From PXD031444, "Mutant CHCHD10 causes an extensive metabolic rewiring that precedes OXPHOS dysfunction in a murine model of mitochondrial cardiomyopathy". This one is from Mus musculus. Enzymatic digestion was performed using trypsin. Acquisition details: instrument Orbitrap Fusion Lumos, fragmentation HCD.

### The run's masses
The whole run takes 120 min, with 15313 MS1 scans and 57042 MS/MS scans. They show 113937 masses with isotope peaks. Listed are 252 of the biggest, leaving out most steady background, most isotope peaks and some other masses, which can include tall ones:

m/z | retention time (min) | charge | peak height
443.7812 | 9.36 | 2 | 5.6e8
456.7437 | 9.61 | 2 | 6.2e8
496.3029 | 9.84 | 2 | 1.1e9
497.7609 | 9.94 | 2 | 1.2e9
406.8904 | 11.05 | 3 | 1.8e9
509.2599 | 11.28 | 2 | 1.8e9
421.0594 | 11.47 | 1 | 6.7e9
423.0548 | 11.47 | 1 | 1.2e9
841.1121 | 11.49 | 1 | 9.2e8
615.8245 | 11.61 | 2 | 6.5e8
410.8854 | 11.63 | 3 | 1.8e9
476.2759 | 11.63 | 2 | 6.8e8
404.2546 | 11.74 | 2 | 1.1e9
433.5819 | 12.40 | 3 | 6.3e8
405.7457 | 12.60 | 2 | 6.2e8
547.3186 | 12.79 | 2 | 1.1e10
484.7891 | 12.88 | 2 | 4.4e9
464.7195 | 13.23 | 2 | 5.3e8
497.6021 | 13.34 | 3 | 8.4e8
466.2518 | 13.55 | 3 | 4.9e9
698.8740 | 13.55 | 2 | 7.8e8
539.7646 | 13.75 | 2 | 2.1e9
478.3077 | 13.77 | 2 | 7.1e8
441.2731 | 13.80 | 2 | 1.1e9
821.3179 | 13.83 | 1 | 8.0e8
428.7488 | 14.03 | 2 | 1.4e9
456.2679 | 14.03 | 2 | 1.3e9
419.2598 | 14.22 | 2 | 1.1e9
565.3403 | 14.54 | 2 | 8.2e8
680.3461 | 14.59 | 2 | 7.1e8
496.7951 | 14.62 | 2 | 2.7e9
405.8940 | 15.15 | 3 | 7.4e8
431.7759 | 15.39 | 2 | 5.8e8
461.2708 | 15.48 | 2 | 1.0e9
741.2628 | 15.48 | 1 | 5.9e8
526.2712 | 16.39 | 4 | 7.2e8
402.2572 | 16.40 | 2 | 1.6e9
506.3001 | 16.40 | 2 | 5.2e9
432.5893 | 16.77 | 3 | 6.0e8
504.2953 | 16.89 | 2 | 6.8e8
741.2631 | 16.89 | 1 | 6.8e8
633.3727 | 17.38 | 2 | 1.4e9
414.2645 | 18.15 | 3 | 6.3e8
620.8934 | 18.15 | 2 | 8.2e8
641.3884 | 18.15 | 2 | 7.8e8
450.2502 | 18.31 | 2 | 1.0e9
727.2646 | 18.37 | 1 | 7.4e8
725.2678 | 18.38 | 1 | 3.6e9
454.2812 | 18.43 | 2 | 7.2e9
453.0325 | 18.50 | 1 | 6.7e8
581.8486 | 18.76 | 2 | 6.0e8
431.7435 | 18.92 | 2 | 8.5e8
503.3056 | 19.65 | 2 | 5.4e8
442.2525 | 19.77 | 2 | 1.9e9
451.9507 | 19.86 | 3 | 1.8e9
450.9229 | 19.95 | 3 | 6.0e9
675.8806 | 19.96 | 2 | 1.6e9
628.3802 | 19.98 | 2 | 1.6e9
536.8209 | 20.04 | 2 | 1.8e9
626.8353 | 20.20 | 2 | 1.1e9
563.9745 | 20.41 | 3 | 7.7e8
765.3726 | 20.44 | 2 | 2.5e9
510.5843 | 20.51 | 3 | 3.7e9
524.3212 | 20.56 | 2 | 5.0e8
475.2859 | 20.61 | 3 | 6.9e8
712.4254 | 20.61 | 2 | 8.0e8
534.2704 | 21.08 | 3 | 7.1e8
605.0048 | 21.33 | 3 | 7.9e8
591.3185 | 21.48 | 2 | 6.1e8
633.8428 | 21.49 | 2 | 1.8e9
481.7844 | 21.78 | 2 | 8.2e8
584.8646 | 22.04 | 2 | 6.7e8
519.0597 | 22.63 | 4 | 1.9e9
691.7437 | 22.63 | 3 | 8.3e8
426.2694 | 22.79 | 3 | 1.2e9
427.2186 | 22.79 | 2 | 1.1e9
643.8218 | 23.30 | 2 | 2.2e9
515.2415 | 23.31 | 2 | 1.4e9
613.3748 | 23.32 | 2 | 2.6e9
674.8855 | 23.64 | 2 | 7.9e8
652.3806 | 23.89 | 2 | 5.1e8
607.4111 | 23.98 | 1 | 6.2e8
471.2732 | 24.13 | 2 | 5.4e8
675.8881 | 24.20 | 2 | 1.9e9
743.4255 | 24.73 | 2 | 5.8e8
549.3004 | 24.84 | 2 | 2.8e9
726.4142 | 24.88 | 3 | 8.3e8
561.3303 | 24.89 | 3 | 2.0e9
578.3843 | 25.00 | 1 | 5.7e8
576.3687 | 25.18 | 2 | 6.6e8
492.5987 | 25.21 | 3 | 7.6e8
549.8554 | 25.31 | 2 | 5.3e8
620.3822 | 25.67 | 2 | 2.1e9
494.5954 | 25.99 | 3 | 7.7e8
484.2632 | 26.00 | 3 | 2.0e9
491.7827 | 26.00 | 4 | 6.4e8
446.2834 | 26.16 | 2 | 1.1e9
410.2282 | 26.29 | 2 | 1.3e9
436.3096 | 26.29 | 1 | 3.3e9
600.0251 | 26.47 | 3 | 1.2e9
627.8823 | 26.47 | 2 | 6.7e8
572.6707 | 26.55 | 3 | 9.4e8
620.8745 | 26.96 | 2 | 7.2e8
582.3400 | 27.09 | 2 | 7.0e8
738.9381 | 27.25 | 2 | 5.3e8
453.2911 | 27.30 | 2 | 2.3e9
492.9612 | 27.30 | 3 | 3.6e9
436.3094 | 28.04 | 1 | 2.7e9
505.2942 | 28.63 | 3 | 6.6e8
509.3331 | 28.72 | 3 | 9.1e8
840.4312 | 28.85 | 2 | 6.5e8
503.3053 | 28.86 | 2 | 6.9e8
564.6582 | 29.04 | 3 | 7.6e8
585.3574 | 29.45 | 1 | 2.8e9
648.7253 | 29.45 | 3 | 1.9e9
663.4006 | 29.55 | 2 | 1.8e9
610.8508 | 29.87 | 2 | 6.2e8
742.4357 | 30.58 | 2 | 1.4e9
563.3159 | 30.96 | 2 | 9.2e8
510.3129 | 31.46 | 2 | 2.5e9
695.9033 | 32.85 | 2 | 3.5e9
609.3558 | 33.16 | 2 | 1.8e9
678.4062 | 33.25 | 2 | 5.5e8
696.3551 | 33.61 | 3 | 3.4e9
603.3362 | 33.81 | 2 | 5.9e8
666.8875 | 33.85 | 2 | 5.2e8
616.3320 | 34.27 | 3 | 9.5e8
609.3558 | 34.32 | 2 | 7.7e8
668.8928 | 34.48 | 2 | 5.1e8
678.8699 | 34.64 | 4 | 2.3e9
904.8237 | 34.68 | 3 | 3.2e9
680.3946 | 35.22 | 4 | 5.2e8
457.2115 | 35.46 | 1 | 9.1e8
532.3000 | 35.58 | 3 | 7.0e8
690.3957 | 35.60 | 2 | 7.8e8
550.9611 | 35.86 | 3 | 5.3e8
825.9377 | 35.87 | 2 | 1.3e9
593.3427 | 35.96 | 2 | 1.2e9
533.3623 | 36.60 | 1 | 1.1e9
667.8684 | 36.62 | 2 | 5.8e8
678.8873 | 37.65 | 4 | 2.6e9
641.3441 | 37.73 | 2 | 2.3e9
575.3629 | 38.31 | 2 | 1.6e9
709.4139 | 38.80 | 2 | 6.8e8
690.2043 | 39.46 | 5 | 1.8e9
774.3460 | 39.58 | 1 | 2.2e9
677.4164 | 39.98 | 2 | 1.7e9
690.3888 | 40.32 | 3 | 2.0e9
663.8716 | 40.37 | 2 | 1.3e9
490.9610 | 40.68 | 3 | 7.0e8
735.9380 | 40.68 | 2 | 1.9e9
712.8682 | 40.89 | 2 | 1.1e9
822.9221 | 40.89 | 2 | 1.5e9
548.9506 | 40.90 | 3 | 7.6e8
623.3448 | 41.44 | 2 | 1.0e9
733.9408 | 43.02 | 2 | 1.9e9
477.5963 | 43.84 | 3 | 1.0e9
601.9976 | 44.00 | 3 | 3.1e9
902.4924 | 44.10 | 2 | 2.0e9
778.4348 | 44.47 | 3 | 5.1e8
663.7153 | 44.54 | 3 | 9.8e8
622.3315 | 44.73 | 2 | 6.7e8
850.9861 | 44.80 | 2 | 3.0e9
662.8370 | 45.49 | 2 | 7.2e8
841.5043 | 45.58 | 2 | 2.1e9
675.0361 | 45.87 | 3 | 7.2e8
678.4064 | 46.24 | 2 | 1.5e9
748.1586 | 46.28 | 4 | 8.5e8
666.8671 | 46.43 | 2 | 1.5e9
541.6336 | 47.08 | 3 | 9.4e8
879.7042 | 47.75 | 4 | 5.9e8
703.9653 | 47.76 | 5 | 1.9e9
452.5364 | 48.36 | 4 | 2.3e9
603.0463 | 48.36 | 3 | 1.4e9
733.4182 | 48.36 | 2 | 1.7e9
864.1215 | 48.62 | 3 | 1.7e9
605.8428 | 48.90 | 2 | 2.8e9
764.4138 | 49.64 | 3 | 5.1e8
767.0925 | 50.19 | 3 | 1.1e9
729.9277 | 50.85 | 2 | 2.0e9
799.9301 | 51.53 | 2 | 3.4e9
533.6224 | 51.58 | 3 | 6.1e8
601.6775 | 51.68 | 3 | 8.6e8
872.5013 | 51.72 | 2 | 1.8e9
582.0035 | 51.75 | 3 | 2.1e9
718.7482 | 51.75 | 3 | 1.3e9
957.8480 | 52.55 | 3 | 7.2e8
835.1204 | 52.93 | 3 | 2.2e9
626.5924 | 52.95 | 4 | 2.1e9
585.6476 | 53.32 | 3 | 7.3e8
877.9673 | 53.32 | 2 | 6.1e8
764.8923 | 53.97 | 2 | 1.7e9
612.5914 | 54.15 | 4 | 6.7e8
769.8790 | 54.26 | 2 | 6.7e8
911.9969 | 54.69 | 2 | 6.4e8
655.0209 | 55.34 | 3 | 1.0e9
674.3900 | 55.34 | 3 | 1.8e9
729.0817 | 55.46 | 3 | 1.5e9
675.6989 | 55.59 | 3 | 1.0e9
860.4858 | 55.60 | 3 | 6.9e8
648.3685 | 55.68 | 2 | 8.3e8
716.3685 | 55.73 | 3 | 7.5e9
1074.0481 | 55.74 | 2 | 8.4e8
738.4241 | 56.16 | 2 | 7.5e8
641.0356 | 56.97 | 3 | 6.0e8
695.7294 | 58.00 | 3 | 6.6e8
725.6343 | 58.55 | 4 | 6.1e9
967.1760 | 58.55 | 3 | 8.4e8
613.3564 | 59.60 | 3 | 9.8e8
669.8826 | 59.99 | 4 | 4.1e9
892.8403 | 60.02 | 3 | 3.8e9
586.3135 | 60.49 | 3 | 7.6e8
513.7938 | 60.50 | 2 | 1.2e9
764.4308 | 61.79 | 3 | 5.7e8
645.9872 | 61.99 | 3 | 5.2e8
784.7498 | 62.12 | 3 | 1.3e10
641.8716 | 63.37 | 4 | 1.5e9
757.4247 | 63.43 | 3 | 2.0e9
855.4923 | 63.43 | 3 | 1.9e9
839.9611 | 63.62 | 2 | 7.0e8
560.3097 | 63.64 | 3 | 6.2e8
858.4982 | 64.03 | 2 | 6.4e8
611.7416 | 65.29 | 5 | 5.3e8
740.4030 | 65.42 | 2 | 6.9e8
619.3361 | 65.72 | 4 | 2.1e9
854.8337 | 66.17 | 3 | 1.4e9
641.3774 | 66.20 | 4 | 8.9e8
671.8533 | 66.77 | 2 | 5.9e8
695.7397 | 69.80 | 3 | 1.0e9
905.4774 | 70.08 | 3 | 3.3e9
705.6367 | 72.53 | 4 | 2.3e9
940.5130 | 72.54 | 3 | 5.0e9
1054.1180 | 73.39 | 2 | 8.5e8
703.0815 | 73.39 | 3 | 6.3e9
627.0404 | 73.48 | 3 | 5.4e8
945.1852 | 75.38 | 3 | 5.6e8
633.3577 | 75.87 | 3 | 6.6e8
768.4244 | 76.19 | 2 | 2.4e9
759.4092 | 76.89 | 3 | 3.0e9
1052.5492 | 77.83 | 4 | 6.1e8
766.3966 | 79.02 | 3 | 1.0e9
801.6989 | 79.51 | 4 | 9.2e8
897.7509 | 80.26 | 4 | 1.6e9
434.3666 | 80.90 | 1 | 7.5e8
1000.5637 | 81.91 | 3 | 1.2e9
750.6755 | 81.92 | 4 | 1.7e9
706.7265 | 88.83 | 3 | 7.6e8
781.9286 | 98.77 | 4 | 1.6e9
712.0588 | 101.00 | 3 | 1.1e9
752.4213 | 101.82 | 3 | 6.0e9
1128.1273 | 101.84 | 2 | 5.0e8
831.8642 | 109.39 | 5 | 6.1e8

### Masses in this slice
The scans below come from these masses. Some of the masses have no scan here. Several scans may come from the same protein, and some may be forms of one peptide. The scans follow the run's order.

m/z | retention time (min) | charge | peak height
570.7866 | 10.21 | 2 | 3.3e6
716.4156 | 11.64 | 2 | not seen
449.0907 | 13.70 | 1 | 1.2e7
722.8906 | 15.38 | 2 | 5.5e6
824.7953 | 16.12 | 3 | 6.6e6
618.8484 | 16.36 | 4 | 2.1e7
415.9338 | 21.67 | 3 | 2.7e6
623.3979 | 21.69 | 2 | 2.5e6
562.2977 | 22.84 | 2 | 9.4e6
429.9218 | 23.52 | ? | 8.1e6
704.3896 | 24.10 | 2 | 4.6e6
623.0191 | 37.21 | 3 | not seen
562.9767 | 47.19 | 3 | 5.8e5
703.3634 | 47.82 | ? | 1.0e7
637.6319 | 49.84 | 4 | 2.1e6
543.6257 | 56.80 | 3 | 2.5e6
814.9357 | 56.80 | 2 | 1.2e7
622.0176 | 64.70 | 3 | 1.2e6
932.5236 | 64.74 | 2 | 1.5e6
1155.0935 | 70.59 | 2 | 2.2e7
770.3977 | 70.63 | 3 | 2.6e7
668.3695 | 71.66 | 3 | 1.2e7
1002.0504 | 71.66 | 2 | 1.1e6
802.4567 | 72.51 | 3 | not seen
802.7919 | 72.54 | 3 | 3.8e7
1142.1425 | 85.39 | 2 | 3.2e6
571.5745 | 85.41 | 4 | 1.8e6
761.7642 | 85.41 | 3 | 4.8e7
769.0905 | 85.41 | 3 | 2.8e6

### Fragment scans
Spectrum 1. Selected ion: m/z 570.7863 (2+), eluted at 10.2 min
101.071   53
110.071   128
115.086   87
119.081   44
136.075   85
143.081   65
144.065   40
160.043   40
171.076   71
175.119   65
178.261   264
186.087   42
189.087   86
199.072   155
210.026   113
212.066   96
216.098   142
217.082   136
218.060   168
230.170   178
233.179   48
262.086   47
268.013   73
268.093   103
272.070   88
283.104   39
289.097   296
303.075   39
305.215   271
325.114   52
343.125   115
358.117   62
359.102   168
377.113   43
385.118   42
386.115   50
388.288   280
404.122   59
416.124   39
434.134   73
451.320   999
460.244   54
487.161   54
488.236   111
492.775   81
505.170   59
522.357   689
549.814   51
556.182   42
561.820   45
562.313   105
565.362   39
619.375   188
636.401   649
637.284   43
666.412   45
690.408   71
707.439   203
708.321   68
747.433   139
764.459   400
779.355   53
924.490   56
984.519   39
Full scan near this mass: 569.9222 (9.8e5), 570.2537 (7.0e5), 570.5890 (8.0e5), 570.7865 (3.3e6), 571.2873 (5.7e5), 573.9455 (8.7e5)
Hits:
#1 DTC(cam)GANAK(tmtpro)	99%
Ions assigned:
int AN	186.09
a2	189.09
b2-18	199.07
b2	217.08
int C(cam)G	218.06
int TC(cam)	262.09
int C(cam)GA	289.10
whole tag	305.22
b3-18	359.10
b3	377.11
b4-18	416.12
b4	434.13
y1	451.32
b5-18	487.16
b5	505.17
y2	522.36
y3-17	619.38
y3	636.40
y4-17	690.41
y4	707.44
y5-17	747.43
y5	764.46
y6	924.49

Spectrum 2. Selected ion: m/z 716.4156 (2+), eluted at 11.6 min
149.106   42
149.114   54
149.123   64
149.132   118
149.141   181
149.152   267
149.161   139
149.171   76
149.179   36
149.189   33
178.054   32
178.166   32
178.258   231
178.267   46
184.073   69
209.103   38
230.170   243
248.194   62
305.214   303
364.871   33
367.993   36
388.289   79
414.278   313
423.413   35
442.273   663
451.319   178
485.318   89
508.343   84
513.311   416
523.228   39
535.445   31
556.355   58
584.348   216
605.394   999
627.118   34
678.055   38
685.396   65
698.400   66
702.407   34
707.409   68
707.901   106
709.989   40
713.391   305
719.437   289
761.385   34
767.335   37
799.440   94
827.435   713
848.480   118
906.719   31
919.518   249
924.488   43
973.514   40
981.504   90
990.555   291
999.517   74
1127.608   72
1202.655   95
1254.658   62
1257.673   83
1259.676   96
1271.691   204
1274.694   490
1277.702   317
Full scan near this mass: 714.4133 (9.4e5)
Hits:
#1 (tmtpro)-HAAENPGK(tmtpro)	99%
Ions assigned:
whole tag	305.21
a1	414.28
b1	442.27
y1	451.32
a2	485.32
y2	508.34
b2	513.31
a3	556.36
b3	584.35
y3	605.39
a4	685.40
y4-17	702.41
prec-18(2+)	707.41
prec-17(2+)	707.90
b4	713.39
y4	719.44
a5	799.44
b5	827.44
y5	848.48
y6	919.52
b6	924.49
b7	981.50
y7	990.56

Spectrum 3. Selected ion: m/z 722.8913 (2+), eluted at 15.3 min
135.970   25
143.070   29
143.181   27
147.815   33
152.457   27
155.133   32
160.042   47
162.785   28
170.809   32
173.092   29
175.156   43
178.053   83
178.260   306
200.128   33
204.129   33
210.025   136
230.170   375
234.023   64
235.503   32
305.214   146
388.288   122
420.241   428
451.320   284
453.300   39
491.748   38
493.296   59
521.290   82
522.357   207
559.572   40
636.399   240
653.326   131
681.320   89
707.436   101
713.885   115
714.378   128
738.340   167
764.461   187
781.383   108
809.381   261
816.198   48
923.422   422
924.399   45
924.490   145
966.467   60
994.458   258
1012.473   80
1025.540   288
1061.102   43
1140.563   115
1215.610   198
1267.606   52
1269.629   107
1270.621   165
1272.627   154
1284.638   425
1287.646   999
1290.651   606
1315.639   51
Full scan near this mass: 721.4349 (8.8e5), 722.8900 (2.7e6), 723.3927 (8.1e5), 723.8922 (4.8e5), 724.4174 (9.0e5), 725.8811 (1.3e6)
Relative to scan 1, this peptide measures about 304.21 Da heavier. Recurring here: scan 1's y1, y2, y3, y4, y5 and y6. Moved by the same mass: that scan's b2 to 521.29, b3 to 681.32, b4 to 738.34, b5 to 809.38.
Hits:
#1 (tmtpro)-DTC(cam)GANAK(tmtpro)	99%
Ions assigned:
whole tag	305.21
b1	420.24
y1	451.32
a2	493.30
b2	521.29
y2	522.36
y3	636.40
a3	653.33
b3	681.32
y4	707.44
prec-18(2+)	713.89
prec-17(2+)	714.38
b4	738.34
y5	764.46
a5	781.38
b5	809.38
b6	923.42
y6	924.49
a7	966.47
b7	994.46
y7	1025.54

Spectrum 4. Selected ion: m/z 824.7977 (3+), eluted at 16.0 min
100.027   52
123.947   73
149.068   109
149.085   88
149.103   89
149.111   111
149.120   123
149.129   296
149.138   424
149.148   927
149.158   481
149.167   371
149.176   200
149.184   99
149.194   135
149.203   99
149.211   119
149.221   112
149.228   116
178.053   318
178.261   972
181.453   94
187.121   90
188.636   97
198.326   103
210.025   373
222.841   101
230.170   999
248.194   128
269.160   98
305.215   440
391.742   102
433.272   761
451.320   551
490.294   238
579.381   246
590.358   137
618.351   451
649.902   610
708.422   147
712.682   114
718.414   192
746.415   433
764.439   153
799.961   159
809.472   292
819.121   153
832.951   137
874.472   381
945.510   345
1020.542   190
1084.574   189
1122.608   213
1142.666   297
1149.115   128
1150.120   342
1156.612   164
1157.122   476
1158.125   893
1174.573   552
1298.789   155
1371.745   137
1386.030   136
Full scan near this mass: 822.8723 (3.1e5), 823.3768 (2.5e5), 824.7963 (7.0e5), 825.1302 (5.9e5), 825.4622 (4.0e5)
Hits:
#1 (tmtpro)-QGQQQAGGDGK(tmtpro)TEQK(tmtpro)	99%
Ions assigned:
whole tag	305.22
b1	433.27
y1	451.32
b2	490.29
y2	579.38
a3	590.36
b3	618.35
y6(2+)	649.90
y3	708.42
a4	718.41
b4	746.42
y9(2+)	764.44
y10(2+)	799.96
y4	809.47
prec-17(3+)	819.12
b5	874.47
b6	945.51
y14(2+)	1020.54
b9	1174.57
y6	1298.79

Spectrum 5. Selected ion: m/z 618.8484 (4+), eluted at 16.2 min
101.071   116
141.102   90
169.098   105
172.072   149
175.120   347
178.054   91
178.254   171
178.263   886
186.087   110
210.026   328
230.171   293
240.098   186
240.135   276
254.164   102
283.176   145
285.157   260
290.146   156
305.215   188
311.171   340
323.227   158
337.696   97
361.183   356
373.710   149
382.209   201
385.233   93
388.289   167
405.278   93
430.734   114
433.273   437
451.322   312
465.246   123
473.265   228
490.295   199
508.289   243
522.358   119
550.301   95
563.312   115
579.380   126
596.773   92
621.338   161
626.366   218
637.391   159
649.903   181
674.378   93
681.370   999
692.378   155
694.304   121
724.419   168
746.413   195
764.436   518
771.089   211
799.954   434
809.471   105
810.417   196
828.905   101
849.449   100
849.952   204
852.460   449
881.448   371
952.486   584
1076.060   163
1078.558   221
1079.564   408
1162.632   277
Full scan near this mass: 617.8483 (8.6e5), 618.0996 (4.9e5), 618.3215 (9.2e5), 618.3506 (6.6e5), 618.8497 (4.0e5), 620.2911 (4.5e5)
Same neutral mass as scan 4, in a different charge state and at about the same time. Recurring here: that scan's b2, b4, y1, y2, y4, y6(2+), y9(2+) and y10(2+).
Hits:
#1 (tmtpro)-QGQQQAGGDGK(tmtpro)TEQK(tmtpro)	99%
Ions assigned:
immonium Q	101.07
whole tag	305.22
a1	405.28
b1	433.27
y1	451.32
b2-17	473.27
b2	490.30
y2	579.38
y6(2+)	649.90
b4	746.41
y9(2+)	764.44
y10(2+)	799.95
y4	809.47

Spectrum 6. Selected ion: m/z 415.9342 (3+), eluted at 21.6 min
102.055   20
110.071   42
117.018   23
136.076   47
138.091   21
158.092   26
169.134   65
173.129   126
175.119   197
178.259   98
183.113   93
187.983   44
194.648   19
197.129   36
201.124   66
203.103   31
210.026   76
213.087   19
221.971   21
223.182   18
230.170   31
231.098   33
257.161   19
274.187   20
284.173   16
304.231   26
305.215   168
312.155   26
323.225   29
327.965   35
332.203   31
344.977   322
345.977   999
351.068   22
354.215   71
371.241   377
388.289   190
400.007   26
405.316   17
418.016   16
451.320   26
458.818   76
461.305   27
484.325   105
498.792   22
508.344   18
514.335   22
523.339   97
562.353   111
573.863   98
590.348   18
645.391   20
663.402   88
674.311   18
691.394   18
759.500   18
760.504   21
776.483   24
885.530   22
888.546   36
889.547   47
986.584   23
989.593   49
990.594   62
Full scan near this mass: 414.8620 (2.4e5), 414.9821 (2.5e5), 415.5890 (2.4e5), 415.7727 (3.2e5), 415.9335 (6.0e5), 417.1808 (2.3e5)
Hits:
#1 VTEK(tmtpro)IPVR	99%
Ions assigned:
immonium E	102.06
y1-17	158.09
a2	173.13
y1	175.12
b2-18	183.11
b2	201.12
y2-17	257.16
y2	274.19
whole tag	305.22
b3-18	312.16
y3-17	354.22
y3	371.24
y5(2+)	458.82
y4	484.33
y6-18(2+)	514.34
y6(2+)	523.34
y7(2+)	573.86
int TEK(tmtpro)-18	645.39
int TEK(tmtpro)	663.40
int TEK(tmtpro)I	776.48

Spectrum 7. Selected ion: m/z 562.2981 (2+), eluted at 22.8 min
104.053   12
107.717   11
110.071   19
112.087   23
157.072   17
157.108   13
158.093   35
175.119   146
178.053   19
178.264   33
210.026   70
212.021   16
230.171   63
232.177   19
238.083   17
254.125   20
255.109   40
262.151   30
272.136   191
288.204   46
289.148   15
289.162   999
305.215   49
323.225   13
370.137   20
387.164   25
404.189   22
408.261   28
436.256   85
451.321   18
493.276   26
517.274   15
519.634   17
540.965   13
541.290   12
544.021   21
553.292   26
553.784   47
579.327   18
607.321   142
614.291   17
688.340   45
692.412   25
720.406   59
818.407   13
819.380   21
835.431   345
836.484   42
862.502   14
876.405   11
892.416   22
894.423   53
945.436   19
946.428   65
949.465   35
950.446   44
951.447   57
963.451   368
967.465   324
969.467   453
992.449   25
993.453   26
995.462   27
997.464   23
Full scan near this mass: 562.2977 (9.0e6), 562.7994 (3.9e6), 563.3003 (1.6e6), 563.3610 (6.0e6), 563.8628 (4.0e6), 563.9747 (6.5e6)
Hits:
#1 (tmtpro)-MGNLDNR	99%
Ions assigned:
immonium M	104.05
immonium R-17	112.09
y1-18	157.11
y1-17	158.09
y1	175.12
y2-17	272.14
y2	289.16
whole tag	305.22
y3-17	387.16
y3	404.19
a1	408.26
b1	436.26
b2	493.28
y4	517.27
prec-18(2+)	553.29
prec-17(2+)	553.78
a3	579.33
b3	607.32
y5-17	614.29
y6	688.34
a4	692.41
b4	720.41
b5-17	818.41
b5	835.43

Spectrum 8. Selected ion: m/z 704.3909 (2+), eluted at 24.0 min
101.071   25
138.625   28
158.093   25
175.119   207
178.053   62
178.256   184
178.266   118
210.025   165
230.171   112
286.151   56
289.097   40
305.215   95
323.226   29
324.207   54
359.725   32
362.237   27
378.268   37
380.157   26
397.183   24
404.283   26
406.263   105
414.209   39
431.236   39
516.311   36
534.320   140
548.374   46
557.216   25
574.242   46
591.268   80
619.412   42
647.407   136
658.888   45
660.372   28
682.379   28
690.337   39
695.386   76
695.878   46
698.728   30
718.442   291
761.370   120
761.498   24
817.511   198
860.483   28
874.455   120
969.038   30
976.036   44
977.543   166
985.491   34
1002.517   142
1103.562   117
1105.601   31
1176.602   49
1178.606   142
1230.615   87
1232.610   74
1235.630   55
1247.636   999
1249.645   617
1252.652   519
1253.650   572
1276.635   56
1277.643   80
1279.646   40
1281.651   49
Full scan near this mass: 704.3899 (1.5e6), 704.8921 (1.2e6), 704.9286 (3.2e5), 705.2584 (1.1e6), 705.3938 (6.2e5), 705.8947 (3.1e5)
Hits:
#1 (tmtpro)-TQLAVC(cam)QQR	99%
Ions assigned:
immonium Q	101.07
y1-17	158.09
y1	175.12
y2-17	286.15
whole tag	305.22
a1	378.27
b1	406.26
y3-17	414.21
y3	431.24
b2-18	516.31
b2	534.32
y4-17	574.24
y4	591.27
a3	619.41
b3	647.41
y5	690.34
prec-18(2+)	695.39
prec-17(2+)	695.88
b4	718.44
y6	761.37
b5	817.51
y7	874.46
b6	977.54
y8-17	985.49
y8	1002.52
b7	1105.60

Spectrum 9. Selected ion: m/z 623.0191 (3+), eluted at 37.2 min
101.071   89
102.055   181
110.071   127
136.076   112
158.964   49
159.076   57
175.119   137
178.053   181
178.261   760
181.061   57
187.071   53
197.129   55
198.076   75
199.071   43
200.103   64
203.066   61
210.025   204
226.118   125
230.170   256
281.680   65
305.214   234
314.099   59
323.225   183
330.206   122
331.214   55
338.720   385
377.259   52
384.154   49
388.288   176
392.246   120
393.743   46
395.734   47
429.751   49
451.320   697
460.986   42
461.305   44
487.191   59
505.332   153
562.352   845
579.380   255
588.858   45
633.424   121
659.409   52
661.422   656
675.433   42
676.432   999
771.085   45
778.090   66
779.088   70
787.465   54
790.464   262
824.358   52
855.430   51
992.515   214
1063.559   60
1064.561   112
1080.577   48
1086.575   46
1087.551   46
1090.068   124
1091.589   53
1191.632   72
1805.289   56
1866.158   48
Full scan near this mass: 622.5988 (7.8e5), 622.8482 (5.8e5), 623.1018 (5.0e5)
Hits:
#1 (tmtpro)-SLGVESDAQPQK(tmtpro)	99%
Ions assigned:
immonium Q	101.07
immonium E	102.06
int DA-28	159.08
int DA	187.07
int AQ	200.10
int SD	203.07
int QP	226.12
y2-17(2+)	281.68
whole tag	305.21
y3-17(2+)	330.21
y3(2+)	338.72
b1	392.25
y5-17(2+)	429.75
y1	451.32
b2	505.33
b3	562.35
y2	579.38
a4	633.42
y3-17	659.41
b4	661.42
y3	676.43
y4-17	787.47
b5	790.46
b7	992.52
b8	1063.56

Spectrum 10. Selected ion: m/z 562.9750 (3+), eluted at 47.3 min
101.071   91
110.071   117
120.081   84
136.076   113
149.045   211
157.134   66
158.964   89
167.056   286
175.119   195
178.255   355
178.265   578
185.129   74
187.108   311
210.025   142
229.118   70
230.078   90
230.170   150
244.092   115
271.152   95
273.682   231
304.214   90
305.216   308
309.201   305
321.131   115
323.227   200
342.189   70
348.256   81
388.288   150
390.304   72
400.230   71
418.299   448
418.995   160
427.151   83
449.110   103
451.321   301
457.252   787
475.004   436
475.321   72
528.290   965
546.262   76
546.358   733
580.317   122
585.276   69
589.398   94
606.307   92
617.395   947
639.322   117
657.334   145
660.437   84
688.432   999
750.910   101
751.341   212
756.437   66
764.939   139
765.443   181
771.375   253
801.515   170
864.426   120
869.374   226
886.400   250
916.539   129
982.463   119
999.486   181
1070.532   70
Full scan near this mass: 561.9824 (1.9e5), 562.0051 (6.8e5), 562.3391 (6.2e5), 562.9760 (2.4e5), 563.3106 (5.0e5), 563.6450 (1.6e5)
Hits:
#1 (tmtpro)-LQAALDNEAGGRPA	99%
Ions assigned:
immonium Q	101.07
int AL-28	157.13
int AL	185.13
y2	187.11
int LD	229.12
int DN	230.08
int NE	244.09
int GGR	271.15
whole tag	305.22
int AGGR	342.19
a1	390.30
y4	400.23
b1	418.30
y5	457.25
y6	528.29
b2	546.36
a3	589.40
b3	617.40
y7-18	639.32
y7	657.33
a4	660.44
b4	688.43
b12(2+)	750.91
y8	771.38
b5	801.52
y9-17	869.37
y9	886.40
b6	916.54
y10-17	982.46
y10	999.49
y11	1070.53

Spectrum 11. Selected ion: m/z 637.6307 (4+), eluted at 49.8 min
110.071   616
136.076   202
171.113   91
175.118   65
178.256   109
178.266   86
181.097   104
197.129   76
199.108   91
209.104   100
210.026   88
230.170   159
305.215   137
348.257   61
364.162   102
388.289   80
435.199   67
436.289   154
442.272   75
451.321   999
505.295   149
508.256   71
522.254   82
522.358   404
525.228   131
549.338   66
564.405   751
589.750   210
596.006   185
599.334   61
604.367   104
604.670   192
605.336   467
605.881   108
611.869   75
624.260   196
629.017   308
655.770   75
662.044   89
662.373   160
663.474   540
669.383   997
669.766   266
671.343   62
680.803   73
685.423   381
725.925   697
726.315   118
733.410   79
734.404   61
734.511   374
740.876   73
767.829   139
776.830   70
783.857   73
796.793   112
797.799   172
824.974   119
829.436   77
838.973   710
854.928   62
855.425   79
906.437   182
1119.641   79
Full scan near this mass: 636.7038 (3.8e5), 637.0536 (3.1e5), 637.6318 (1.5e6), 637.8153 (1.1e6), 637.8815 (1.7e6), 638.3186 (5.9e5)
Hits:
#1 (tmtpro)-AEVEGK(tmtpro)DLPEHAVLK(tmtpro)	99%
Ions assigned:
immonium H	110.07
int AV	171.11
int HA	209.10
whole tag	305.22
a1	348.26
int PEH	364.16
int PEHA	435.20
y5(2+)	436.29
y1	451.32
b2	505.30
y7(2+)	549.34
y2	564.41
b3	604.37
b11(3+)	605.34
y8(2+)	605.88
b6(2+)	611.87
b12(3+)	629.02
b13(3+)	662.04
b13(3+) iso1	662.37
y3	663.47
b7(2+)	669.38
b8(2+)	725.93
b4	733.41
int EGK(tmtpro)D	734.40
y4	734.51
b10(2+)	838.97

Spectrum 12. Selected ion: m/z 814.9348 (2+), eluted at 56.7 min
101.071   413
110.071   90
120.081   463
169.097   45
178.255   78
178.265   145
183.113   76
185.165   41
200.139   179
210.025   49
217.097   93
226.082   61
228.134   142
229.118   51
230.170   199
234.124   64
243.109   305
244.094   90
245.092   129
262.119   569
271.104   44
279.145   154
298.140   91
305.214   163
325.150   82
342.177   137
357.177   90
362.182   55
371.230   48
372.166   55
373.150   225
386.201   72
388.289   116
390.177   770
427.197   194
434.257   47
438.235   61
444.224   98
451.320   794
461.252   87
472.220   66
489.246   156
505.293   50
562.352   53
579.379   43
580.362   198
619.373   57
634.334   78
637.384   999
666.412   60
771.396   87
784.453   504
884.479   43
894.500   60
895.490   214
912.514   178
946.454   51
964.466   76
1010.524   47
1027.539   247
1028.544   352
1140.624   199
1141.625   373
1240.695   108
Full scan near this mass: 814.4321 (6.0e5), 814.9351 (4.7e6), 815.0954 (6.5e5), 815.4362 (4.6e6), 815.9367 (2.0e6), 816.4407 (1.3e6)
Hits:
#1 FNQVLDQFGEK(tmtpro)	99%
Ions assigned:
immonium Q	101.07
immonium F	120.08
int QV-28	200.14
int QV	228.13
int LD	229.12
a2	234.12
int NQ	243.11
int DQ	244.09
b2-17	245.09
b2	262.12
whole tag	305.21
int NQV	342.18
int LDQ	357.18
a3	362.18
b3-18	372.17
b3-17	373.15
b3	390.18
y1	451.32
a4	461.25
b4-17	472.22
b4	489.25
y2-18	562.35
y2	580.36
y3-18	619.37
y3	637.38
y4	784.45
y5-18	894.50
y5-17	895.49
y5	912.51
y6	1027.54
y7	1140.62

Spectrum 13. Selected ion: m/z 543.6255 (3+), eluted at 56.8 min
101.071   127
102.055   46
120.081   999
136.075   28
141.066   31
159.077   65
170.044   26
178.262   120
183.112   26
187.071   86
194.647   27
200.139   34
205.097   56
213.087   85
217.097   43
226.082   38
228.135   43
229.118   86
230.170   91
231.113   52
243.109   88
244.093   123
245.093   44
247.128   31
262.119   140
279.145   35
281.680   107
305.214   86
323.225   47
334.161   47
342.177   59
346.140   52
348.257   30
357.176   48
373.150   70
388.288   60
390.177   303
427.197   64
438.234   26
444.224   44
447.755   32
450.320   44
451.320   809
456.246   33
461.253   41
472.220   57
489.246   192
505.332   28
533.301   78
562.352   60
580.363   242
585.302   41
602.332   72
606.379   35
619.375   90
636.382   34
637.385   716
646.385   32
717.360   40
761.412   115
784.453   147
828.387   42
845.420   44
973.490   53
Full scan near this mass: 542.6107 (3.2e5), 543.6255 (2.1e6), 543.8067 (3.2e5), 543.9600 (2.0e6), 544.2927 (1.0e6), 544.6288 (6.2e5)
Same neutral mass as scan 12, at another charge and at about the same time. Recurring here: scan 12's b2, b3, b4, y1, y2, y3 and y4.
Hits:
#1 FNQVLDQFGEK(tmtpro)	99%
Ions assigned:
immonium Q	101.07
immonium E	102.06
immonium F	120.08
int GE-28	159.08
int GE	187.07
int QV-28	200.14
int FG	205.10
int QV	228.14
int LD	229.12
int NQ	243.11
int DQ	244.09
b2-17	245.09
b2	262.12
y2-18(2+)	281.68
whole tag	305.21
int NQV	342.18
int LDQ	357.18
b3-17	373.15
b3	390.18
y5-18(2+)	447.76
y1	451.32
int QVLD	456.25
a4	461.25
b4-17	472.22
b4	489.25
y2-18	562.35
y2	580.36
b5-17	585.30
b5	602.33
y3-18	619.38
y3	637.39
b6	717.36
y4	784.45
b7-17	828.39
b7	845.42

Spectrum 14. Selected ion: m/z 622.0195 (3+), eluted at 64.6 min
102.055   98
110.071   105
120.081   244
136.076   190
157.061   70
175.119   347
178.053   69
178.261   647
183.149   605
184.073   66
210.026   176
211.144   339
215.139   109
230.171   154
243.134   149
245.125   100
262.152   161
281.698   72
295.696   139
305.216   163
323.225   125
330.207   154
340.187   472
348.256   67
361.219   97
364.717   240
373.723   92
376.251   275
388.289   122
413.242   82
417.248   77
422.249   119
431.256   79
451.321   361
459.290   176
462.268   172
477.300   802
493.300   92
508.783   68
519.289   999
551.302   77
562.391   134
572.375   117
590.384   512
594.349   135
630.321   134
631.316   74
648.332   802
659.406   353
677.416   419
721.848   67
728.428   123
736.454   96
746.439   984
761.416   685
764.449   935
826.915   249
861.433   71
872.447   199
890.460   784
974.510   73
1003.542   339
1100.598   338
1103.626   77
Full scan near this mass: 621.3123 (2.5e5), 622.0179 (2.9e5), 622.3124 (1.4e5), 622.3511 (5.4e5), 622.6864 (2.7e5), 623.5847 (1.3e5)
Hits:
#1 (tmtpro)-ATISSPLELEGTVSR	99%
Ions assigned:
immonium E	102.06
y1	175.12
int PL-28	183.15
int PL	211.14
int TI	215.14
int LE	243.13
y2-17	245.13
y2	262.15
whole tag	305.22
int PLE	340.19
a1	348.26
y3	361.22
b1	376.25
b2-18	459.29
y4	462.27
b2	477.30
y5	519.29
a3	562.39
b3-18	572.38
b3	590.38
y6-18	630.32
y6	648.33
b4-18	659.41
b4	677.42
a5	736.45
b5-18	746.44
y7	761.42
b5	764.45
y8-18	872.45
y8	890.46
y9	1003.54
y10	1100.60
b8	1103.63

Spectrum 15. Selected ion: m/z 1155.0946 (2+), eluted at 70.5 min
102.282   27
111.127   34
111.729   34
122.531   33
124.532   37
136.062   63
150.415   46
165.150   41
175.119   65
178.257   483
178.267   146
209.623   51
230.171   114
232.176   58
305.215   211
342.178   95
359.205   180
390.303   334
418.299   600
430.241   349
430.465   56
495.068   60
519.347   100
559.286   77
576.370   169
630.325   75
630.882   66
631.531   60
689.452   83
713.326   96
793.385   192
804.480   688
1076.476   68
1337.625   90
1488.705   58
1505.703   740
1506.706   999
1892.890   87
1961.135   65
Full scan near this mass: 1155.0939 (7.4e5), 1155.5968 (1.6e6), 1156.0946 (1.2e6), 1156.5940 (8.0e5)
Hits:
#1 (tmtpro)-ITGLDPAGPNFEYAEAPSR	99%
Ions assigned:
y1	175.12
whole tag	305.22
y3-17	342.18
y3	359.21
a1	390.30
b1	418.30
y4	430.24
b2	519.35
y5	559.29
b3	576.37
y6	630.33
b4	689.45
y7	793.39
b5	804.48
y12	1337.63
y14	1505.70
y14 iso1	1506.71

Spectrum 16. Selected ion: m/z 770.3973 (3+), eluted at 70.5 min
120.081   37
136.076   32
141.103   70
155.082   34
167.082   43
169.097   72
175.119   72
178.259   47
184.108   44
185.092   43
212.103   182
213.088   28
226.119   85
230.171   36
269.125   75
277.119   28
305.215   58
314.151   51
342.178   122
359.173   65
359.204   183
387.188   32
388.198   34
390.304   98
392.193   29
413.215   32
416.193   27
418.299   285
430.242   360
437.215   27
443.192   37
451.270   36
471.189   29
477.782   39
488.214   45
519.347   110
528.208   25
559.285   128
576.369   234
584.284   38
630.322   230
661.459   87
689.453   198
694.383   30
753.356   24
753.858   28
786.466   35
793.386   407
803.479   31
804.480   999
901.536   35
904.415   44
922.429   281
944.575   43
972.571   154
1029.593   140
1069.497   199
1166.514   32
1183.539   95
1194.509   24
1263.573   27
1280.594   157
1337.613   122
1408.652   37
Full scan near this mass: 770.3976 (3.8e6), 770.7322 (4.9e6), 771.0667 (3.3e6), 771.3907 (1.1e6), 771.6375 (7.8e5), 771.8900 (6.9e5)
Same neutral mass as scan 15, at another charge and at about the same time. Recurring here: scan 15's b5, y1, y3, y4, y5, y6, y7 and y12.
Hits:
#1 (tmtpro)-ITGLDPAGPNFEYAEAPSR	99%
Ions assigned:
immonium F	120.08
immonium Y	136.08
int PA-28	141.10
int GP	155.08
int PS-18	167.08
int PA	169.10
y1	175.12
int PN-28	184.11
int PS	185.09
int PN	212.10
int DP	213.09
int PAG	226.12
int GPN	269.13
int FE	277.12
whole tag	305.22
y3-17	342.18
int PNF	359.17
y3	359.20
int TGLD	387.19
a1	390.30
y4-17	413.22
int GPNF	416.19
b1	418.30
y4	430.24
int PAGPN	437.22
int PNFE	488.21
b2	519.35
y5	559.29
b3	576.37
int PAGPNF	584.28
y6	630.32
a4	661.46
b4	689.45
y14(2+)	753.36
y14(2+) iso1	753.86
b5-18	786.47
y7	793.39
b5	804.48
b6	901.54
y8-18	904.42
y8	922.43
a7	944.58
b7	972.57
b8	1029.59
y9	1069.50
y10-17	1166.51
y10	1183.54
y11-17	1263.57
y11	1280.59
y12	1337.61
y13	1408.65

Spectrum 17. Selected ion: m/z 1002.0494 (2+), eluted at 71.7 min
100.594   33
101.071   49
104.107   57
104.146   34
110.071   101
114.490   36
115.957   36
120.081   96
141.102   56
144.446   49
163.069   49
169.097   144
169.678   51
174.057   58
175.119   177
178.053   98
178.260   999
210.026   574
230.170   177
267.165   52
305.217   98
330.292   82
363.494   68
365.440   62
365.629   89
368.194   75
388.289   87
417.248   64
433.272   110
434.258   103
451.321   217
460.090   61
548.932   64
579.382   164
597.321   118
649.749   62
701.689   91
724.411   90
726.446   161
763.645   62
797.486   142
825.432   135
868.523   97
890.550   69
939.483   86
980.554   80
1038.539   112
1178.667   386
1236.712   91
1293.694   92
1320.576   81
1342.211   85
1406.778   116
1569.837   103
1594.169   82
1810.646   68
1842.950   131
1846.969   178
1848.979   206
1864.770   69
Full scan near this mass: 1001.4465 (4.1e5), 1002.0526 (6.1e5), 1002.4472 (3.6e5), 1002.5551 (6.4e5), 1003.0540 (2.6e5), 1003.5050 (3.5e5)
Hits:
#1 (tmtpro)-EYLDNVQLGHILER	99%
Ions assigned:
immonium Q	101.07
immonium H	110.07
y1	175.12
whole tag	305.22
y3	417.25
b1	434.26
b2	597.32
y6	724.41
b4	825.43
b5	939.48
b6	1038.54
y10	1178.67
y11	1293.69
y12	1406.78
y13	1569.84

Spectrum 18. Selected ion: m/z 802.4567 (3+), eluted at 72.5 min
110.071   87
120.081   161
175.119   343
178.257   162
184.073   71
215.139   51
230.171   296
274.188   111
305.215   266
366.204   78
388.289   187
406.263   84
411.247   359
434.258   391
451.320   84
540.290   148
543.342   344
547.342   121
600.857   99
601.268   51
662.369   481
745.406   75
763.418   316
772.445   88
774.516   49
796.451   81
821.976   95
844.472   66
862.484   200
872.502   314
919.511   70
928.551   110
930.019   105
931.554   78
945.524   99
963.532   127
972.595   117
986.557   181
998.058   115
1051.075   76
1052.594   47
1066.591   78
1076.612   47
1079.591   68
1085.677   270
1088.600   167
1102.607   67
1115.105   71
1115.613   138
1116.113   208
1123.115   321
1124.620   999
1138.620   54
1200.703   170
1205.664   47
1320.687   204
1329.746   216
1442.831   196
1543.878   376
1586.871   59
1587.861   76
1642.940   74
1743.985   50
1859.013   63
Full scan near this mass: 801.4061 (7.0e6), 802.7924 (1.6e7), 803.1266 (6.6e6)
Hits:
#1 (tmtpro)-ELDTVTLEDIK(tmtpro)EHVR	99%
Ions assigned:
immonium H	110.07
y1	175.12
int TL	215.14
y2	274.19
whole tag	305.22
a1	406.26
y3	411.25
b1	434.26
y4	540.29
y6(2+)	543.34
b2	547.34
y7(2+)	600.86
b3	662.37
b4-18	745.41
b4	763.42
y10(2+)	772.45
prec-18(3+)	796.45
y11(2+)	821.98
b5-18	844.47
b5	862.48
y12(2+)	872.50
y13(2+)	930.02
b6-18	945.52
b6	963.53
y5	972.60
y14(2+)	986.56
b12(2+)	998.06
b13(2+)	1066.59
b7	1076.61
y6	1085.68
y7	1200.70
b8	1205.66
b9	1320.69
y8	1329.75
y9	1442.83
y10	1543.88
y11	1642.94
y12	1743.99
y13	1859.01

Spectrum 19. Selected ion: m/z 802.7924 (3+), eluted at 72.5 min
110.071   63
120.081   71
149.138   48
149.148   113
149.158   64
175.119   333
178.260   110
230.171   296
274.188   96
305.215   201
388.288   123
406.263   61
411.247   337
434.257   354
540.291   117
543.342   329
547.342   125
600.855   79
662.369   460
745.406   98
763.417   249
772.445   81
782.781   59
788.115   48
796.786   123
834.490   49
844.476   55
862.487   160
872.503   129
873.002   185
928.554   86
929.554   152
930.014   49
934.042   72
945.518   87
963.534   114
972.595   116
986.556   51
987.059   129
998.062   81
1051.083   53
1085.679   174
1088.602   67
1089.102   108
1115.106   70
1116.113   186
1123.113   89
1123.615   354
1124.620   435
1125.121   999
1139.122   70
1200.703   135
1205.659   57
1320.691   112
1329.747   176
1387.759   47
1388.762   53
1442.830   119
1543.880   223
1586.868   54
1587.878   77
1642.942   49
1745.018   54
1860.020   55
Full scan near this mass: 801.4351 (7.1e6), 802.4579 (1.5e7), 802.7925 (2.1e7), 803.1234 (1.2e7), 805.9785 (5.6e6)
Hits:
#1 (tmtpro)-ELDTVTLEDIK(tmtpro)EHVR at M+1	99%
Ions assigned:
immonium H	110.07
y1	175.12
y2	274.19
whole tag	305.22
a1	406.26
y3	411.25
b1	434.26
y4	540.29
y6(2+)	543.34
b2	547.34
y7(2+)	600.86
b3	662.37
b4-18	745.41
b4	763.42
y10(2+)	772.45
prec-17(3+)	796.79
a5	834.49
b5-18	844.48
b5	862.49
y12(2+)	872.50
y12(2+) iso1	873.00
y13(2+)	930.01
b6-18	945.52
b6	963.53
y5	972.60
y14(2+)	986.56
y14(2+) iso1	987.06
b12(2+)	998.06
y6	1085.68
y7	1200.70
b8	1205.66
b9	1320.69
y8	1329.75
y9	1442.83
y10	1543.88
y11	1642.94

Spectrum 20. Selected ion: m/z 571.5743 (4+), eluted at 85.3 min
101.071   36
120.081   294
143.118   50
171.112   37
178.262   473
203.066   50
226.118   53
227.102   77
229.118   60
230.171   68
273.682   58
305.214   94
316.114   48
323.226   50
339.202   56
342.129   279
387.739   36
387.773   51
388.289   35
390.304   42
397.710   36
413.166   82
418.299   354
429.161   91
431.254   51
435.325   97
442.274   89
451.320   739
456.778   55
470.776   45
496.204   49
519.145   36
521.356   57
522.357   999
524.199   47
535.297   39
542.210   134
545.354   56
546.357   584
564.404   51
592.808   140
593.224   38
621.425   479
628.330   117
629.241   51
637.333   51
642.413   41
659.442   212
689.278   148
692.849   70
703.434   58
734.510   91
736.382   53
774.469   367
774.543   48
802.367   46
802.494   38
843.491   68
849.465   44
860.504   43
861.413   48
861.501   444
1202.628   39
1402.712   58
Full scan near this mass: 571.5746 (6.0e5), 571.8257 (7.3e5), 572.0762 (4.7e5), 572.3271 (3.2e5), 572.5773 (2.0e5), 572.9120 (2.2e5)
Hits:
#1 (tmtpro)-LQLDSPEDAEFIVAK(tmtpro)	99%
Ions assigned:
immonium Q	101.07
immonium F	120.08
int VA-28	143.12
int VA	171.11
int DS	203.07
int PE	227.10
int LD	229.12
whole tag	305.21
int EDA	316.11
int PED	342.13
a1	390.30
int PEDA	413.17
b1	418.30
int DSPE	429.16
y1	451.32
y2	522.36
int PEDAE	542.21
b2	546.36
y3	621.43
b3-17	642.41
b3	659.44
int PEDAEF	689.28
y4	734.51
b4	774.47
b5-18	843.49
b5	861.50
b8	1202.63
b10	1402.71

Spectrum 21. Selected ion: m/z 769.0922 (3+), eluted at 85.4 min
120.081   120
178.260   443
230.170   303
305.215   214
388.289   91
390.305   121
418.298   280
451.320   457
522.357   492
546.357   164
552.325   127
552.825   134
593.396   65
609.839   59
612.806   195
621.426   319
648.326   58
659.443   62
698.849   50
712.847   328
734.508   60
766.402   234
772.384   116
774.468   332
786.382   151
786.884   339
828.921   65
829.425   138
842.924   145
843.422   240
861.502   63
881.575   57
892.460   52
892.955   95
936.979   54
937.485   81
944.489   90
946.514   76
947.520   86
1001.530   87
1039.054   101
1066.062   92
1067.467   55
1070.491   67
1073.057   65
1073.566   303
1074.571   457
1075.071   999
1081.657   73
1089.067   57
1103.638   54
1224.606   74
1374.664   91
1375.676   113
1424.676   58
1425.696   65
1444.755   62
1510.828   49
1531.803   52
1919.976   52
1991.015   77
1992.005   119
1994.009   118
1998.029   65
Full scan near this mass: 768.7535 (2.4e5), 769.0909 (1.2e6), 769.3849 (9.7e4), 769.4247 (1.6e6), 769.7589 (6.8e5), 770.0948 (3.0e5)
Against scan 20, the neutral mass is about 21.99 Da heavier. Shared peaks include that scan's b2, b3, b4, b5, y1, y2, y3 and y4. Shifted by that mass: that scan's b8 to 1224.61, b10 to 1424.68.
Hits:
#1 (tmtpro)-LQLDSPEDAEFIVAK(tmtpro) + a sodium ion in place of a proton (+21.982 Da) (site open)	90%
Ions assigned:
immonium F	120.08
whole tag	305.22
a1	390.31
b1	418.30
y1	451.32
y2	522.36
b2	546.36
y8(2+)	609.84
y3	621.43
b3	659.44
y4	734.51
y11(2+)	766.40
b4	774.47
b5	861.50
y5	881.58
y14(2+)	944.49
y7	1081.66
b8	1224.61
b10	1424.68
y10	1444.76
y11	1531.80

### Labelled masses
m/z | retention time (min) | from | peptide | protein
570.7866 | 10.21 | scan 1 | DTC(cam)GANAK(tmtpro) | Banf1
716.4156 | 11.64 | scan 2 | (tmtpro)-HAAENPGK(tmtpro) | Hnrnpu
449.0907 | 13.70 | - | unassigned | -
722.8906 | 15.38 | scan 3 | (tmtpro)-DTC(cam)GANAK(tmtpro) | Banf1
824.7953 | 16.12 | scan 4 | (tmtpro)-QGQQQAGGDGK(tmtpro)TEQK(tmtpro) | Hnrnpu
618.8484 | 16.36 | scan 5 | (tmtpro)-QGQQQAGGDGK(tmtpro)TEQK(tmtpro) | Hnrnpu
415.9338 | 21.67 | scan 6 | VTEK(tmtpro)IPVR | Hnrnpu
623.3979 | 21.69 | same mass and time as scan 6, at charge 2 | VTEK(tmtpro)IPVR | Hnrnpu
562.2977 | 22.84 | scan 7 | (tmtpro)-MGNLDNR | Abcd3
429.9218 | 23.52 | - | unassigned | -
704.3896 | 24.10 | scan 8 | (tmtpro)-TQLAVC(cam)QQR | Fkbp4
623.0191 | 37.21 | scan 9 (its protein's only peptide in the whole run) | (tmtpro)-SLGVESDAQPQK(tmtpro) | Ston1 (rests on one peptide)
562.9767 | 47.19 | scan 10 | (tmtpro)-LQAALDNEAGGRPA | Hnrnpu
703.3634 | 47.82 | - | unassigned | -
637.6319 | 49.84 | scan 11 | (tmtpro)-AEVEGK(tmtpro)DLPEHAVLK(tmtpro) | Hnrnpu
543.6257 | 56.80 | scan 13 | FNQVLDQFGEK(tmtpro) | Psmd3
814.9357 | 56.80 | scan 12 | FNQVLDQFGEK(tmtpro) | Psmd3
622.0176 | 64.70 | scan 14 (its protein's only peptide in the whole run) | (tmtpro)-ATISSPLELEGTVSR | Borcs6 (rests on one peptide)
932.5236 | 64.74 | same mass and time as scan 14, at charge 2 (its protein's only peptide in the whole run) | (tmtpro)-ATISSPLELEGTVSR | Borcs6 (rests on one peptide)
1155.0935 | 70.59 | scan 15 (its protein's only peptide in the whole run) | (tmtpro)-ITGLDPAGPNFEYAEAPSR | Lpl (rests on one peptide)
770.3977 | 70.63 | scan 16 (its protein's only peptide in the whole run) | (tmtpro)-ITGLDPAGPNFEYAEAPSR | Lpl (rests on one peptide)
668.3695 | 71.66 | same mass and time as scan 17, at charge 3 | (tmtpro)-EYLDNVQLGHILER | Abcd3
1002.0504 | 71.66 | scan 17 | (tmtpro)-EYLDNVQLGHILER | Abcd3
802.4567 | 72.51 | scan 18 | (tmtpro)-ELDTVTLEDIK(tmtpro)EHVR | Psmd3
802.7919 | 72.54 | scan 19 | (tmtpro)-ELDTVTLEDIK(tmtpro)EHVR at M+1 | Psmd3
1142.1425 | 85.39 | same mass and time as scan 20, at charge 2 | (tmtpro)-LQLDSPEDAEFIVAK(tmtpro) | Psmd3
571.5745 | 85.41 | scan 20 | (tmtpro)-LQLDSPEDAEFIVAK(tmtpro) | Psmd3
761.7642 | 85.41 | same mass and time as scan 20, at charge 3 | (tmtpro)-LQLDSPEDAEFIVAK(tmtpro) | Psmd3
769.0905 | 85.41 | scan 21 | (tmtpro)-LQLDSPEDAEFIVAK(tmtpro) with a sodium ion in place of a proton (+21.982 Da); the site is not settled | Psmd3

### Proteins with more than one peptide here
- Scans 2, 4, 5, 6, 10 and 11: 5 peptides of Heterogeneous nuclear ribonucleoprotein U (Hnrnpu, Q8VEK3). These scans cover residues 38-51, 200-214, 316-323, 493-500 and 597-611 of its 800 residues.
- Scans 7 and 17: 2 peptides of ATP-binding cassette sub-family D member 3 (Abcd3, P55096). These scans cover residues 175-181 and 544-557 of its 659 residues.
- Scans 12, 13, 18, 19, 20 and 21: 3 peptides of 26S proteasome non-ATPase regulatory subunit 3 (Psmd3, P14685). These scans cover residues 62-76, 371-381 and 422-436 of its 530 residues.